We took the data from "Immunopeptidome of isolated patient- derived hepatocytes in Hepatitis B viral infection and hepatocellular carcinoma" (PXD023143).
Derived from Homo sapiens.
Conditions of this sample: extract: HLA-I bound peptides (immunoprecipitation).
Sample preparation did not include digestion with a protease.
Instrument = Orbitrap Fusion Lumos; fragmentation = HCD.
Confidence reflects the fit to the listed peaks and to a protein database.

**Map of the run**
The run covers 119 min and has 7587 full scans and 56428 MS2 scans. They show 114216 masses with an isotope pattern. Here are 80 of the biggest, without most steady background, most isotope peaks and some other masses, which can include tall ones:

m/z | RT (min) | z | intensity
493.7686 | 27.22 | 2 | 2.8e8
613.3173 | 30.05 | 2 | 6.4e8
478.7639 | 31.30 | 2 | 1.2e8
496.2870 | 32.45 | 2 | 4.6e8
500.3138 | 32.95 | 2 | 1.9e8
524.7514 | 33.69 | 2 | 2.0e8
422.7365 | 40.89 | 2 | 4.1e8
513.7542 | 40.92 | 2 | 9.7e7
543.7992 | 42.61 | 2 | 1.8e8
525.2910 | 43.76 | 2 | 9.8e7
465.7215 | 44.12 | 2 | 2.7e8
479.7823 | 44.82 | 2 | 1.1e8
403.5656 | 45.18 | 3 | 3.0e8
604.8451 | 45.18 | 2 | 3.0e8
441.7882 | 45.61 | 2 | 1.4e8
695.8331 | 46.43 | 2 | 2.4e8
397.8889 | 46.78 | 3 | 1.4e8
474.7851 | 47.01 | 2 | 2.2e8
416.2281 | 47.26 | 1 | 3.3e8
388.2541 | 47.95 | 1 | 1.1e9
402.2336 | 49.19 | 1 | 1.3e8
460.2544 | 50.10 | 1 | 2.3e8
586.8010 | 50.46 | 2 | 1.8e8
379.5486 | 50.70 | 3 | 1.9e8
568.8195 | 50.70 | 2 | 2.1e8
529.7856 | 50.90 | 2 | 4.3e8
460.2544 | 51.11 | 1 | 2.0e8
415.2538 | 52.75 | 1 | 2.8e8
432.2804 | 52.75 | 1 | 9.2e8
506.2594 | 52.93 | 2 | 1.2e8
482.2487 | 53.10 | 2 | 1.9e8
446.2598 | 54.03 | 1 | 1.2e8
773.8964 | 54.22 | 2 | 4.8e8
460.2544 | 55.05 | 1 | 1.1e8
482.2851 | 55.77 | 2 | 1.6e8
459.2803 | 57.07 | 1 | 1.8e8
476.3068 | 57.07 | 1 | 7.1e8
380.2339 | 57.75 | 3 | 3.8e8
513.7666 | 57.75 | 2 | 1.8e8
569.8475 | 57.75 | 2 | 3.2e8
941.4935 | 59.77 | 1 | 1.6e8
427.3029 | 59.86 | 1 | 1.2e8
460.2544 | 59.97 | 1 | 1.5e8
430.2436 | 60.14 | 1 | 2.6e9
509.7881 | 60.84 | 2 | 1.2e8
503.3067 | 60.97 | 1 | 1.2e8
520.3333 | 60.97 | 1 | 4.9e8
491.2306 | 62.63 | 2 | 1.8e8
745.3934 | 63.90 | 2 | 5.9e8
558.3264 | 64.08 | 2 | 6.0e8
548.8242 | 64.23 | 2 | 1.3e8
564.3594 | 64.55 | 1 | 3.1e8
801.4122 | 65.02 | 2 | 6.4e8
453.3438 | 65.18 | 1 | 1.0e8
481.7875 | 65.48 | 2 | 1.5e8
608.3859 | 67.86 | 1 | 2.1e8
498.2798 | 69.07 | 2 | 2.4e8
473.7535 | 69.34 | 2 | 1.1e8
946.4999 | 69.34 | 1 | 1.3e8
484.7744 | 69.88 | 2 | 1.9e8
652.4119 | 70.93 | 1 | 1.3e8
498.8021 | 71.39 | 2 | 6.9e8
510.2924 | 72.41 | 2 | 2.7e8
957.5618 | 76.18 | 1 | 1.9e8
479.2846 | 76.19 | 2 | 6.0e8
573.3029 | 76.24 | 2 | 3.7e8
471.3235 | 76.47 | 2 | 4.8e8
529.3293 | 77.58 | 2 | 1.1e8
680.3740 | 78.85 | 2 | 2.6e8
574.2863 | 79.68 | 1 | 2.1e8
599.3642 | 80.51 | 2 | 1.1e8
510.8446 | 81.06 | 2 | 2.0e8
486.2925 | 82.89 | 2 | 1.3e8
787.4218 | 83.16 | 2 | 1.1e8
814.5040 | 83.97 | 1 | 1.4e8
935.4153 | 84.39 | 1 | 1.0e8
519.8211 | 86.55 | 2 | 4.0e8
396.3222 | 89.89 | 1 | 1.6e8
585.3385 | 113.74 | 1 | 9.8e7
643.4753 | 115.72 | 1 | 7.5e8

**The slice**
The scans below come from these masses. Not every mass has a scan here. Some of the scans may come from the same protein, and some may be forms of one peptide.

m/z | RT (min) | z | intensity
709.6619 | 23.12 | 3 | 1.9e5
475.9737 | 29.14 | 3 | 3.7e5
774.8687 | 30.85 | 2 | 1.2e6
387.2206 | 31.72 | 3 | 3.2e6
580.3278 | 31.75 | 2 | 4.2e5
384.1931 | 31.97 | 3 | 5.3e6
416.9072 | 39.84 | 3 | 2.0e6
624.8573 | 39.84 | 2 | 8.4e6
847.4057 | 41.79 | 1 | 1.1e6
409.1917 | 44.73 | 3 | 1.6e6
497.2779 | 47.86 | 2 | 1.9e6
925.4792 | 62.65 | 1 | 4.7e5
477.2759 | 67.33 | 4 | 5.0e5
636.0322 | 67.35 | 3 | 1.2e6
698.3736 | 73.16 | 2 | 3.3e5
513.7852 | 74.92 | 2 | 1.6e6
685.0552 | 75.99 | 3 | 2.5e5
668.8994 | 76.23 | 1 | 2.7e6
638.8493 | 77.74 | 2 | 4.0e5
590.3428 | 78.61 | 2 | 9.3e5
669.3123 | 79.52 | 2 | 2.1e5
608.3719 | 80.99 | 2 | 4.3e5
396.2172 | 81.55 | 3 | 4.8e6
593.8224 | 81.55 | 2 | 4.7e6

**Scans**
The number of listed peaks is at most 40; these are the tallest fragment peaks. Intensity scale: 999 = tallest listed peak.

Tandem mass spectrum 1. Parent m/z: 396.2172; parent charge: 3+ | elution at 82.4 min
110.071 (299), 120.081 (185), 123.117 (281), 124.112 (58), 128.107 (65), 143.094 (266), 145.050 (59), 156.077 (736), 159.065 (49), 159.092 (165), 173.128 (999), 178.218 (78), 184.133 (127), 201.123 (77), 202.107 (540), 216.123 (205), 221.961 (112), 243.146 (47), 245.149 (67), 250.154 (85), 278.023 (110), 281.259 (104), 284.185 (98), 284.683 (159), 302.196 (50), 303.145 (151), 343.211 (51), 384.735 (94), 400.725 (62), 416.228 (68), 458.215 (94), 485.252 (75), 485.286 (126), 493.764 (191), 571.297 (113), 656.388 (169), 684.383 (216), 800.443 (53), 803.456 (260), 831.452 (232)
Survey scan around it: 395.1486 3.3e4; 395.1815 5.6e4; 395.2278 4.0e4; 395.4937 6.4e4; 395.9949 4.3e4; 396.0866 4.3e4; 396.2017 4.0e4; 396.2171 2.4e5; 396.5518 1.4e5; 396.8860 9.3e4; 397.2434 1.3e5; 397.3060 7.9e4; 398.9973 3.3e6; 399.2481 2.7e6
Candidate peptides:
#1 SLWDRLIFH	0.99
Source protein: Long-chain-fatty-acid--CoA ligase 1 (ACSL1, P33121)
Peak labels:
- y1, 156.08
- y2, 303.15
- y3, 416.23
- y5++, 343.21
- y6, 800.44
- y6++, 400.73
- y7++, 493.76
- b2, 201.12
- y7-NH3++, 485.25
- a2, 173.13
- WDR internal, 458.22
- LWDR internal, 571.30
- imm H, 110.07
- imm F, 120.08
- imm W, 159.09

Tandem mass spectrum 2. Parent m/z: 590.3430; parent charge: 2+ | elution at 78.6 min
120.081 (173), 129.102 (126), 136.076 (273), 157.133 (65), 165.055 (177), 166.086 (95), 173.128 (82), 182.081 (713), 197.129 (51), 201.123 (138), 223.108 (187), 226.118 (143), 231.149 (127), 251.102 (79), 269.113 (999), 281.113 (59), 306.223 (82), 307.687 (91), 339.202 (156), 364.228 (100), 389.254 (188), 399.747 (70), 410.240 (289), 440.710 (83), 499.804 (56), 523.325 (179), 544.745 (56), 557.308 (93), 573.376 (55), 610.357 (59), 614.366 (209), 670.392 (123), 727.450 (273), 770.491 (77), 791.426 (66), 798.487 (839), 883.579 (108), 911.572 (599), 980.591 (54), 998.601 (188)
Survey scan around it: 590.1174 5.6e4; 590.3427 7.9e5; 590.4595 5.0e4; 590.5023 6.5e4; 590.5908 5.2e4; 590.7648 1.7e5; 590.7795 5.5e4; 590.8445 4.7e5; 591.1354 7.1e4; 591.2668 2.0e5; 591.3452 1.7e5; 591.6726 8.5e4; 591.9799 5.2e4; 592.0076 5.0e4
Candidate peptides:
#1 KLFPQLAISY	0.99
Source protein: Peroxisomal acyl-coenzyme A oxidase 2 (ACOX2, Q99424)
Peak labels:
- y1, 182.08
- y2, 269.11
- y7, 791.43
- b3, 389.25
- b5, 614.37
- b5++, 307.69
- b6, 727.45
- b6++, 364.23
- b7, 798.49
- b7++, 399.75
- b8, 911.57
- b9, 998.60
- b9++, 499.80
- y2-H2O, 251.10
- b9-H2O, 980.59
- a7, 770.49
- a8, 883.58
- IS-CO internal, 173.13
- IS internal, 201.12
- PQ internal, 226.12
- PQL internal, 339.20
- PQLA internal, 410.24
- PQLAI internal, 523.33
- PQLAIS internal, 610.36
- imm F, 120.08
- imm Y, 136.08

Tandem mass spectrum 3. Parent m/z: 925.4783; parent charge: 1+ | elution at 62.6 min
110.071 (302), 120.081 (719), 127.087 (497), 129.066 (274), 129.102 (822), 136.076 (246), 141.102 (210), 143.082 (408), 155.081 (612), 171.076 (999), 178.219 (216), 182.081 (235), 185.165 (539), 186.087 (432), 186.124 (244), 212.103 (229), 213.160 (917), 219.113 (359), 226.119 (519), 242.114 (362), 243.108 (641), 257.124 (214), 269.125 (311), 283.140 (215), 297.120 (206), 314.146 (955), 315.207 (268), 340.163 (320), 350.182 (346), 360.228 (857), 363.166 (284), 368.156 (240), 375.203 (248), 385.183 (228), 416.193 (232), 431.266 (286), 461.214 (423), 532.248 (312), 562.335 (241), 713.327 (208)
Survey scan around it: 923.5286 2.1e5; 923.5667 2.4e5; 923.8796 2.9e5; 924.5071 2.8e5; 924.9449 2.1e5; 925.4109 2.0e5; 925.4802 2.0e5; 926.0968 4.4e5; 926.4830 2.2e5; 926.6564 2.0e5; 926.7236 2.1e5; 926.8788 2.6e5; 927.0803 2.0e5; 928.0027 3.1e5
Candidate peptides:
#1 VIFAGGQAY	0.99
Source protein: Poly(rC)-binding protein 3 (PCBP3, P57721)
Peak labels:
- y1, 182.08
- y7, 713.33
- b2, 213.16
- b3, 360.23
- b4, 431.27
- y3-H2O, 363.17
- a2, 185.17
- AGG internal, 186.09
- GGQ internal, 243.11
- GQA internal, 257.12
- AGGQ internal, 314.15
- imm F, 120.08
- imm Y, 136.08

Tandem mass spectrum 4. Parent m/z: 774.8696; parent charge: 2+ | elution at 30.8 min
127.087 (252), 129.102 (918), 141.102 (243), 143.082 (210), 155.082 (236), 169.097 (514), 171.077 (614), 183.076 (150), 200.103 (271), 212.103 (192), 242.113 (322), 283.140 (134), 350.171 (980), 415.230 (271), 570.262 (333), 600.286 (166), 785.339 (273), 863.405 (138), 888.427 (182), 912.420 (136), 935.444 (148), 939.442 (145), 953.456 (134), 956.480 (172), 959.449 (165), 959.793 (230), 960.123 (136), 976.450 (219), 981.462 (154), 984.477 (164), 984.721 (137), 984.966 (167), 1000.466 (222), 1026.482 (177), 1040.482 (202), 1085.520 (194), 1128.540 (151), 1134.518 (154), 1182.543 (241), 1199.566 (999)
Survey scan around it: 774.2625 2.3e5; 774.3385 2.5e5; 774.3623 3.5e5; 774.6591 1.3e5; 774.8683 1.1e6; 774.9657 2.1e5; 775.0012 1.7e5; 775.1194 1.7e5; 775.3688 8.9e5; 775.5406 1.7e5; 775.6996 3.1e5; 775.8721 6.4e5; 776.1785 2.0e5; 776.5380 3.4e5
Candidate peptides:
#1 AQKSPTNTQENPAY	0.90
Source protein: Peroxisomal acyl-coenzyme A oxidase 2 (ACOX2, Q99424)
Peak labels:
- y3, 350.17
- b2, 200.10
- b4, 415.23
- b9, 956.48
- b10, 1085.52
- b11, 1199.57
- b11++, 600.29
- b2-NH3, 183.08
- b11-NH3, 1182.54
- NPA internal, 283.14

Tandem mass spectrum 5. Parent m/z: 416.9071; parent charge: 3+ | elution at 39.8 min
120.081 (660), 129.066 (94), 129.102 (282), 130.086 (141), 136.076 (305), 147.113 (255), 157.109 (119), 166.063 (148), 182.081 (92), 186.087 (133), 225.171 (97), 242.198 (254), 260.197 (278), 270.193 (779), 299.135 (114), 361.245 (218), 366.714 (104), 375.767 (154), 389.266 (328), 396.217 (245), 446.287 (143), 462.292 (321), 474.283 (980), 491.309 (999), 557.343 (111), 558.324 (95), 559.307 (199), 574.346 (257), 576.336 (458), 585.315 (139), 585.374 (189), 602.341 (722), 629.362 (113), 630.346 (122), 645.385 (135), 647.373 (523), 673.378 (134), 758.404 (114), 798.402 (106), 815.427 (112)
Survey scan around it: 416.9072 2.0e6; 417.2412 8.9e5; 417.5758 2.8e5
Candidate peptides:
#1 RIFGQANTTLK	0.99
Source protein: Long-chain-fatty-acid--CoA ligase 1 (ACSL1, P33121)
Peak labels:
- y1, 147.11
- y2, 260.20
- y3, 361.25
- y4, 462.29
- y5, 576.34
- y6, 647.37
- b2, 270.19
- b4, 474.28
- b5, 602.34
- b6, 673.38
- y1-H2O, 129.10
- y1-NH3, 130.09
- y5-H2O, 558.32
- y5-NH3, 559.31
- y6-H2O, 629.36
- y6-NH3, 630.35
- y7-NH3, 758.40
- y8-NH3, 815.43
- b5-NH3, 585.32
- a2, 242.20
- a3, 389.27
- a4, 446.29
- a5, 574.35
- a6, 645.39
- GQ internal, 186.09
- imm F, 120.08

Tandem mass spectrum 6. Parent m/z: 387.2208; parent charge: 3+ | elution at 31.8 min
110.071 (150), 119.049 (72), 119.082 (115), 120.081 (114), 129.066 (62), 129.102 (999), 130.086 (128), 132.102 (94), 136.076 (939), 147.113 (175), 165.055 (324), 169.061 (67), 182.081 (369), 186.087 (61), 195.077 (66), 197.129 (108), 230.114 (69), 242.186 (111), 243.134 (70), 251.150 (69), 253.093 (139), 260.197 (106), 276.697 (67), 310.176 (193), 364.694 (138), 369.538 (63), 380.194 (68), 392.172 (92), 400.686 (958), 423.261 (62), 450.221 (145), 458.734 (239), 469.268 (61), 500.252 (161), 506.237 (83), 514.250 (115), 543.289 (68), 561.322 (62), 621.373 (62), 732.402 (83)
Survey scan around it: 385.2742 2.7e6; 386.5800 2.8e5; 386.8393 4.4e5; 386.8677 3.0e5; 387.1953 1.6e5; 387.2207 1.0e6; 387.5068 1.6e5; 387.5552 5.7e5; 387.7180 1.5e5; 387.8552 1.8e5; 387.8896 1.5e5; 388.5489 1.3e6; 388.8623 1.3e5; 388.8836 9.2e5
Candidate peptides:
#1 TQKEHLLKY	0.99
Source protein: WD repeat-containing protein 1 (WDR1, O75083)
Peak labels:
- y1, 182.08
- y2, 310.18
- y3, 423.26
- b2, 230.11
- EHL internal, 380.19
- imm H, 110.07
- imm Y, 136.08

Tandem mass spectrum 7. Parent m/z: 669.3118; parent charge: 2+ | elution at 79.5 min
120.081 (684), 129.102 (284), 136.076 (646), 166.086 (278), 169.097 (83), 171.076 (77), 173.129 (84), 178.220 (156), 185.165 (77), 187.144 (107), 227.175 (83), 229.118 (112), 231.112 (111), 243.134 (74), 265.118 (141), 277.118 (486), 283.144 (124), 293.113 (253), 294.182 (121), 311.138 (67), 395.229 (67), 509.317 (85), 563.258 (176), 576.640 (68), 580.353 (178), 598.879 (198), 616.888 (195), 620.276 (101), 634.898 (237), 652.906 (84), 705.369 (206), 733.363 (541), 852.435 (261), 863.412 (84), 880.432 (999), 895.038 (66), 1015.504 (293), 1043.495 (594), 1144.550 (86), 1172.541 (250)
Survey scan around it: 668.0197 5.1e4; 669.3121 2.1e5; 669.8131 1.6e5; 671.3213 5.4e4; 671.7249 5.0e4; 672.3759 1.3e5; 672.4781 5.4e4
Candidate peptides:
#1 RQYDGIFYEF	0.99
Source protein: Protein NipSnap homolog 3A (NIPSNAP3A, Q9UFN0)
Peak labels:
- y1, 166.09
- b4, 563.26
- b5, 620.28
- b6, 733.36
- b7, 880.43
- b8, 1043.50
- b9, 1172.54
- y2-H2O, 277.12
- b7-NH3, 863.41
- a6, 705.37
- a7, 852.44
- a8, 1015.50
- a9, 1144.55
- YE-CO internal, 265.12
- FY-CO internal, 283.14
- YE internal, 293.11
- FY internal, 311.14
- imm F, 120.08
- imm Y, 136.08

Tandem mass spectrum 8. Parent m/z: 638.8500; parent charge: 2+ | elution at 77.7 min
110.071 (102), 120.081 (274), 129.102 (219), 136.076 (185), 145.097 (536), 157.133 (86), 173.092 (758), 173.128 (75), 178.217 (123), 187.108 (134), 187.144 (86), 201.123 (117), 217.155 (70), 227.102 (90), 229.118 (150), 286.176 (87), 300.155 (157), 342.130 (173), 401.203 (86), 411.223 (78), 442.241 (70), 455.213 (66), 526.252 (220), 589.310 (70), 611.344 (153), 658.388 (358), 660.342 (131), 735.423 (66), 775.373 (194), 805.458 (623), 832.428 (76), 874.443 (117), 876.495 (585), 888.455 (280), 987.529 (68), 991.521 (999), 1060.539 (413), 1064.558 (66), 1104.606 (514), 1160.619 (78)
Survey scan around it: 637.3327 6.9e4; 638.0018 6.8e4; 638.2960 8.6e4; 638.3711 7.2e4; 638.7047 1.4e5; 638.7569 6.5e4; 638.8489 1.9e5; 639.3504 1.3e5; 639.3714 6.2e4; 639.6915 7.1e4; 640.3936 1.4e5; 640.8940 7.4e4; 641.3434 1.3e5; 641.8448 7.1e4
Candidate peptides:
#1 TALDAFGRIDVV	0.99
Source protein: Peroxisomal multifunctional enzyme type 2 (HSD17B4, P51659)
Peak labels:
- y2, 217.16
- y6, 658.39
- y7, 805.46
- y8, 876.50
- y9, 991.52
- y10, 1104.61
- b2, 173.09
- b3, 286.18
- b4, 401.20
- b8, 832.43
- b10, 1060.54
- a2, 145.10
- LD-CO internal, 201.12
- LD internal, 229.12
- ALD internal, 300.16
- GRID internal, 442.24
- imm F, 120.08

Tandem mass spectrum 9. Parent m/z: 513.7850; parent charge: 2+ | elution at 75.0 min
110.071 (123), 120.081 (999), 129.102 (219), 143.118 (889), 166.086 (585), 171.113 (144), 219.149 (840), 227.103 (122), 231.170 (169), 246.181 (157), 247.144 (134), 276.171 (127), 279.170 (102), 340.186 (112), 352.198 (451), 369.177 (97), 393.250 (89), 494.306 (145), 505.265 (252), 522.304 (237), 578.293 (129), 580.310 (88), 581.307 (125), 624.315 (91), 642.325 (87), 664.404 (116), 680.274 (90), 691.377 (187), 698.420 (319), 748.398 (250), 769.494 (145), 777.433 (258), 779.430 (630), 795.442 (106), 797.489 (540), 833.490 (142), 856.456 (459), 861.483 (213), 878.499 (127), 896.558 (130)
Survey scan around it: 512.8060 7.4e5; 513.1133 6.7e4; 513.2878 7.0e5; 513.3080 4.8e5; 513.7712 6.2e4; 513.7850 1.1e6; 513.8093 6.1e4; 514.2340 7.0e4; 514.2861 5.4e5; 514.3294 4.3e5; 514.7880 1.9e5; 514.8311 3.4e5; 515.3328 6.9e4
Candidate peptides:
#1 GITLHPELF	0.99
Source protein: Long-chain-fatty-acid--CoA ligase 1 (ACSL1, P33121)
Peak labels:
- y1, 166.09
- y2, 279.17
- y4, 505.27
- y5, 642.33
- y7, 856.46
- b2, 171.11
- b5, 522.30
- b7, 748.40
- b8, 861.48
- y5-H2O, 624.32
- a2, 143.12
- a5, 494.31
- a8, 833.49
- PE internal, 227.10
- PEL internal, 340.19
- TLH internal, 352.20
- imm H, 110.07
- imm F, 120.08
Probably mixed in: FVDGLTFKV, charge 2, m/z 513.29; its peaks: y2 246.18, b2 247.14, y3 393.25, y6 664.40, y7 779.43, y8 878.50

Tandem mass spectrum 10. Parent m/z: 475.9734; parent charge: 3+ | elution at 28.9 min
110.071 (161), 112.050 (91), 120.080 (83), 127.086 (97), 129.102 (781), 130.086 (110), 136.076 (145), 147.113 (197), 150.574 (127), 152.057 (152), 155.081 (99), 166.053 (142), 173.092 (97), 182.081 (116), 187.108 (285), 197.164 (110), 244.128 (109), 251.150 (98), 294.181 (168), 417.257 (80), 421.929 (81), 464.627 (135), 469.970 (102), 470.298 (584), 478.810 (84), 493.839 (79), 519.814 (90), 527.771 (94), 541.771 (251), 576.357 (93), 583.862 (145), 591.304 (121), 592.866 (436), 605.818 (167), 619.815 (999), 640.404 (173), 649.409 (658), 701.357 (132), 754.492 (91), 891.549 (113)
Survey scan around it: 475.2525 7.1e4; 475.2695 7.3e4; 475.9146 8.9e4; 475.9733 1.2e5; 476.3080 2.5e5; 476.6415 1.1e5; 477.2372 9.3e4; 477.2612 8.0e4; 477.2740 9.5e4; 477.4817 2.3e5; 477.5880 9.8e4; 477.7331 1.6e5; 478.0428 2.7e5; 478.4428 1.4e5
Candidate peptides:
#1 KIIDRKKHIFK	0.99
Source protein: Long-chain-fatty-acid--CoA ligase 1 (ACSL1, P33121) (or a close relative)
Peak labels:
- y1, 147.11
- y2, 294.18
- y7++, 478.81
- y9++, 592.87
- y10++, 649.41
- b4, 470.30
- b6, 754.49
- b10++, 640.40
- y1-H2O, 129.10
- y1-NH3, 130.09
- y9-H2O++, 583.86
- precursor-H2O+++, 469.97
- imm H, 110.07
- imm F, 120.08

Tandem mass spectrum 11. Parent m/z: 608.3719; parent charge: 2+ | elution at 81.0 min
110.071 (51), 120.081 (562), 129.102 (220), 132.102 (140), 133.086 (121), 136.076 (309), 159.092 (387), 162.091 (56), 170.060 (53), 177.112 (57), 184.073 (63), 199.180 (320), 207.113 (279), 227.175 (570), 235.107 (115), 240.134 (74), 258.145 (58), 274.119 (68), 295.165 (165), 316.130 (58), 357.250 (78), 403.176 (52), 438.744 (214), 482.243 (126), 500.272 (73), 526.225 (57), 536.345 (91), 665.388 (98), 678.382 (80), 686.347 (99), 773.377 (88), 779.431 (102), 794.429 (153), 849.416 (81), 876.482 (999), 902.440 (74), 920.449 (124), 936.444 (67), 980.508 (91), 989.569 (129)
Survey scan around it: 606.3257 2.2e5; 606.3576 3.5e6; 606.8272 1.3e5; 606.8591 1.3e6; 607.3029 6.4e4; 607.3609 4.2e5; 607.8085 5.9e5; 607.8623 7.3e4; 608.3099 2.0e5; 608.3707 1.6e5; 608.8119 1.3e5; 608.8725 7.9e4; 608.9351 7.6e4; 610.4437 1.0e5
Candidate peptides:
#1 LLIPTSFSPLK	0.99
Source protein: Protein NipSnap homolog 3A (NIPSNAP3A, Q9UFN0)
Peak labels:
- y3, 357.25
- y6, 678.38
- y7, 779.43
- y8, 876.48
- y8++, 438.74
- y9, 989.57
- b2, 227.18
- y1-H2O, 129.10
- a2, 199.18
- imm F, 120.08
Probably mixed in: FSWEEKLYL, charge 2, m/z 607.81; its peaks: y1 132.10, b2 235.11, y2 295.17, y4 536.35, y5 665.39, y6 794.43, b7 920.45, y7 980.51

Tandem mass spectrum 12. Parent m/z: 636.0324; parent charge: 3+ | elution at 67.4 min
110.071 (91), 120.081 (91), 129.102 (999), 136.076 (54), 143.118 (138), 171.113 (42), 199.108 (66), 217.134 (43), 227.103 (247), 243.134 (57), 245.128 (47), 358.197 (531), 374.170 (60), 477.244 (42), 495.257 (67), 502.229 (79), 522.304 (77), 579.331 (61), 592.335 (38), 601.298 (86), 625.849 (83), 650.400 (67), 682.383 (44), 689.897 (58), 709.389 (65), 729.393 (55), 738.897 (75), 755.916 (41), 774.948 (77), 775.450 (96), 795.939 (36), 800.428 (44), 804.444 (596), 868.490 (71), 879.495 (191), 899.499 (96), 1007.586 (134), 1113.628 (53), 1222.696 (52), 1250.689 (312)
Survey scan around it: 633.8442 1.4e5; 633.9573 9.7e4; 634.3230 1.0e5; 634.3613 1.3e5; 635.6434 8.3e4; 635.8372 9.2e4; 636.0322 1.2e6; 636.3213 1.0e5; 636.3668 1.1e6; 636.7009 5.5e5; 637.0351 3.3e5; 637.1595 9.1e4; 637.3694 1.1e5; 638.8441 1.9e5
Candidate peptides:
#1 GLKPFEQVKGITLHPEL	0.99
Source protein: Long-chain-fatty-acid--CoA ligase 1 (ACSL1, P33121)
Peak labels:
- y3, 358.20
- y4, 495.26
- y6, 709.39
- y8, 879.50
- y9, 1007.59
- y12++, 682.38
- y13++, 755.92
- y14++, 804.44
- y15++, 868.49
- y15+++, 579.33
- b2, 171.11
- b7, 800.43
- b8, 899.50
- b14++, 774.95
- y2-H2O, 243.13
- y4-H2O, 477.24
- a2, 143.12
- PE-CO internal, 199.11
- PF-CO internal, 217.13
- PE internal, 227.10
- PF internal, 245.13
- PFE internal, 374.17
- PFEQ internal, 502.23
- PFEQV internal, 601.30
- PFEQVK internal, 729.39
- imm H, 110.07
- imm F, 120.08
- b14++ isotope, 775.45

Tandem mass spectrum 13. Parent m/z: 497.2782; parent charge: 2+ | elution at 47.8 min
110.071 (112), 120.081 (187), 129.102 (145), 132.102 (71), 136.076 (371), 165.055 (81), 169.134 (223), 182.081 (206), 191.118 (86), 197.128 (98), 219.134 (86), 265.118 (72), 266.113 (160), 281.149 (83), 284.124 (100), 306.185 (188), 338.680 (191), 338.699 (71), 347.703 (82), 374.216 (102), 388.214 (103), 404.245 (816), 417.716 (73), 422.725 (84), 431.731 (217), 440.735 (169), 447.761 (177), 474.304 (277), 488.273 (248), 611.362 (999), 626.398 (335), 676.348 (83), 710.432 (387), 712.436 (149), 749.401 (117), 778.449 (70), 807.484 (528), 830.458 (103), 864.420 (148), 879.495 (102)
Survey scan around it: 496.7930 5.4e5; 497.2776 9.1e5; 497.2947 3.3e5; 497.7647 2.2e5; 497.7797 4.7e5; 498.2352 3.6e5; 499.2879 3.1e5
Candidate peptides:
#1 [Acetyl]-GSPVHRVSL	0.99
Source protein: Peroxisomal acyl-coenzyme A oxidase 2 (ACOX2, Q99424)
Peak labels:
- y1, 132.10
- y2, 219.13
- y4, 474.30
- y5, 611.36
- y5++, 306.19
- y6, 710.43
- y7, 807.48
- y7++, 404.25
- y8++, 447.76
- b3, 284.12
- b6, 676.35
- b6++, 338.68
- b7++, 388.21
- b8++, 431.73
- b3-H2O, 266.11
- b8-H2O++, 422.73
- precursor-H2O++, 488.27
- PV-CO internal, 169.13
- PV internal, 197.13
- imm H, 110.07

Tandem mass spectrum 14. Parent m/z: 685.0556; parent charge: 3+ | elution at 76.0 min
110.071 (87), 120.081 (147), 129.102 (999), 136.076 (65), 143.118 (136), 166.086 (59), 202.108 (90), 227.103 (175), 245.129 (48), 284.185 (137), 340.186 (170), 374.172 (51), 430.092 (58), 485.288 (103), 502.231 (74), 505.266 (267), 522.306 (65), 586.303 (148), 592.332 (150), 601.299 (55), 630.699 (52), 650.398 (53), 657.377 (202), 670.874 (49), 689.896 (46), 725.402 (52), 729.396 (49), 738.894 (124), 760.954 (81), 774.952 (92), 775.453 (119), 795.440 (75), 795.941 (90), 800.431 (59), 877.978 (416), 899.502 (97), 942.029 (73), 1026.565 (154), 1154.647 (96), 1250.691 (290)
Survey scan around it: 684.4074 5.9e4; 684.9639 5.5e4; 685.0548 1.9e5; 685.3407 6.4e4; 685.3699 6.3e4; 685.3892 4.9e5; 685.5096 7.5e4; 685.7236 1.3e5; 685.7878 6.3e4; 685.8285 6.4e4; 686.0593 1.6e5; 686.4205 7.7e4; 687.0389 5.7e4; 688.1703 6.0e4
Against scan 12, the neutral mass is about 147.07 Da heavier. The peaks in common include that scan's b7, b8 and b14++. Shifted by that mass, divided by the ion's charge: that scan's y3 to 505.27 (y4 here), y8 to 1026.57 (y9 here), y9 to 1154.65 (y10 here), y14++ to 877.98 (y15++ here), y15++ to 942.03 (y16++ here).
Candidate peptides:
#1 GLKPFEQVKGITLHPELF	0.90
Source protein: Long-chain-fatty-acid--CoA ligase 1 (ACSL1, P33121)
Peak labels:
- y1, 166.09
- y4, 505.27
- y9, 1026.57
- y10, 1154.65
- y15++, 877.98
- y16++, 942.03
- b7, 800.43
- b8, 899.50
- b14++, 774.95
- a2, 143.12
- PEL internal, 340.19
- PFE internal, 374.17
- PFEQ internal, 502.23
- PFEQV internal, 601.30
- PFEQVK internal, 729.40
- imm H, 110.07
- imm F, 120.08
- b14++ isotope, 775.45

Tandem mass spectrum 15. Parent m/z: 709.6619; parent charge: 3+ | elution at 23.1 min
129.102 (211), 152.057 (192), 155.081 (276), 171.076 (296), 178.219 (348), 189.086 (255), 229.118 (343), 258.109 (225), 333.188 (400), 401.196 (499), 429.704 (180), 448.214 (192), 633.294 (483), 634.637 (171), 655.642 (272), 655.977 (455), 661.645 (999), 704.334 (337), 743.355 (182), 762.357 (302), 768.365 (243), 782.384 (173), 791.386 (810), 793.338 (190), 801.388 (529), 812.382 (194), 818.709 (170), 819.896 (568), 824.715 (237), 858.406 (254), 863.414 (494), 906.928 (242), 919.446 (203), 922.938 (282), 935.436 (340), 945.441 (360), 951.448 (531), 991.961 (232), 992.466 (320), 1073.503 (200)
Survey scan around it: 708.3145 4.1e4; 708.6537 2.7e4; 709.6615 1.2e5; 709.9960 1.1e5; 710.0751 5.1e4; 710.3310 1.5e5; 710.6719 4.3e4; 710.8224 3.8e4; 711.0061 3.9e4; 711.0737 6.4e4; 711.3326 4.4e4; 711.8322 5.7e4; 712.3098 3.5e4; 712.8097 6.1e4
Candidate peptides: unassigned

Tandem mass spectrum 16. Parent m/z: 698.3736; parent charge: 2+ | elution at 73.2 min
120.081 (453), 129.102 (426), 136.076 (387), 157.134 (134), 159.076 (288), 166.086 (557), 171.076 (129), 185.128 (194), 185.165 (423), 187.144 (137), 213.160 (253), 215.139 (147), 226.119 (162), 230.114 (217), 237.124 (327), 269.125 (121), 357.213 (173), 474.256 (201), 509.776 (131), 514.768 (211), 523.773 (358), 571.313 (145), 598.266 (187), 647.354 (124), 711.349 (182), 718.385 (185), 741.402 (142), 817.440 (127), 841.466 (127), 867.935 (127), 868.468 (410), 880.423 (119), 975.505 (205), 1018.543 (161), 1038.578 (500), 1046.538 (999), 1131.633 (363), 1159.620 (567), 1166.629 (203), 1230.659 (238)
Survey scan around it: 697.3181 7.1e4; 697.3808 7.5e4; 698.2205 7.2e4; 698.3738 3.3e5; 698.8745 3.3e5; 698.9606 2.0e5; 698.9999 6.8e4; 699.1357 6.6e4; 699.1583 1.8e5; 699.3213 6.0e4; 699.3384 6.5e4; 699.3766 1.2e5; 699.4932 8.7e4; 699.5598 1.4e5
Candidate peptides:
#1 TGAGAGLGRAYALAF	0.99
Source protein: Peroxisomal multifunctional enzyme type 2 (HSD17B4, P51659)
Peak labels:
- y1, 166.09
- y2, 237.12
- y8, 868.47
- y10, 1038.58
- y12, 1166.63
- b2, 159.08
- b3, 230.11
- b9, 741.40
- b11, 975.51
- b12, 1046.54
- b12++, 523.77
- b13, 1159.62
- b14, 1230.66
- b4-H2O, 269.13
- b12-H2O++, 514.77
- b13-H2O++, 571.31
- a12, 1018.54
- a13, 1131.63
- AL-CO internal, 157.13
- AL internal, 185.13
- imm F, 120.08
- imm Y, 136.08

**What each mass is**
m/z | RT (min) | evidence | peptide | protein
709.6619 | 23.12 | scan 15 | unknown | -
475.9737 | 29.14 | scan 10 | KIIDRKKHIFK | ACSL1 (or a close relative)
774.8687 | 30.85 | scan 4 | AQKSPTNTQENPAY | ACOX2
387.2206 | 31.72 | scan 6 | TQKEHLLKY | WDR1
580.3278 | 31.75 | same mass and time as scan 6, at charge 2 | TQKEHLLKY | WDR1
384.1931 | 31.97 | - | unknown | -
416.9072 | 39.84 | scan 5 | RIFGQANTTLK | ACSL1
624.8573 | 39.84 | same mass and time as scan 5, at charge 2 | RIFGQANTTLK | ACSL1
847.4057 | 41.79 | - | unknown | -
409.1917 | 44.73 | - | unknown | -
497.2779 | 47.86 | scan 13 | [Acetyl]-GSPVHRVSL | ACOX2
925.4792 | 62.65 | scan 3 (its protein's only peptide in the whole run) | VIFAGGQAY | PCBP3 (rests on one peptide)
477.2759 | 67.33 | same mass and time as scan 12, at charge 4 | GLKPFEQVKGITLHPEL | ACSL1
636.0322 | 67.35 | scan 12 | GLKPFEQVKGITLHPEL | ACSL1
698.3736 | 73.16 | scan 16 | TGAGAGLGRAYALAF | HSD17B4
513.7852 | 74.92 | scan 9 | GITLHPELF | ACSL1
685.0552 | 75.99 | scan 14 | GLKPFEQVKGITLHPELF | ACSL1
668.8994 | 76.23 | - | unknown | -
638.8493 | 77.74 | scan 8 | TALDAFGRIDVV | HSD17B4
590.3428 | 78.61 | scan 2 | KLFPQLAISY | ACOX2
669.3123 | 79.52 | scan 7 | RQYDGIFYEF | NIPSNAP3A
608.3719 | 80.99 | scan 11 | LLIPTSFSPLK | NIPSNAP3A
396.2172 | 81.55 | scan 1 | SLWDRLIFH | ACSL1
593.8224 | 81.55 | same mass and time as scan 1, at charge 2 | SLWDRLIFH | ACSL1

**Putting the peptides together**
- Scans 1, 5, 9, 10, 12 and 14: 6 peptides of Long-chain-fatty-acid--CoA ligase 1 (ACSL1, P33121). These scans cover residues 376-386, 410-418, 551-561 and 646-663 of its 698 residues. 1 of the peptides could also come from a close relative.
- Scans 2, 4 and 13: 3 peptides of Peroxisomal acyl-coenzyme A oxidase 2 (ACOX2, Q99424). These scans cover residues 2-10, 346-355 and 653-666 of its 681 residues.
- Scans 7 and 11: 2 peptides of Protein NipSnap homolog 3A (NIPSNAP3A, Q9UFN0). These scans cover residues 30-39 and 237-247 of its 247 residues.
- Scans 8 and 16: 2 peptides of Peroxisomal multifunctional enzyme type 2 (HSD17B4, P51659). These scans cover residues 15-29 and 85-96 of its 736 residues.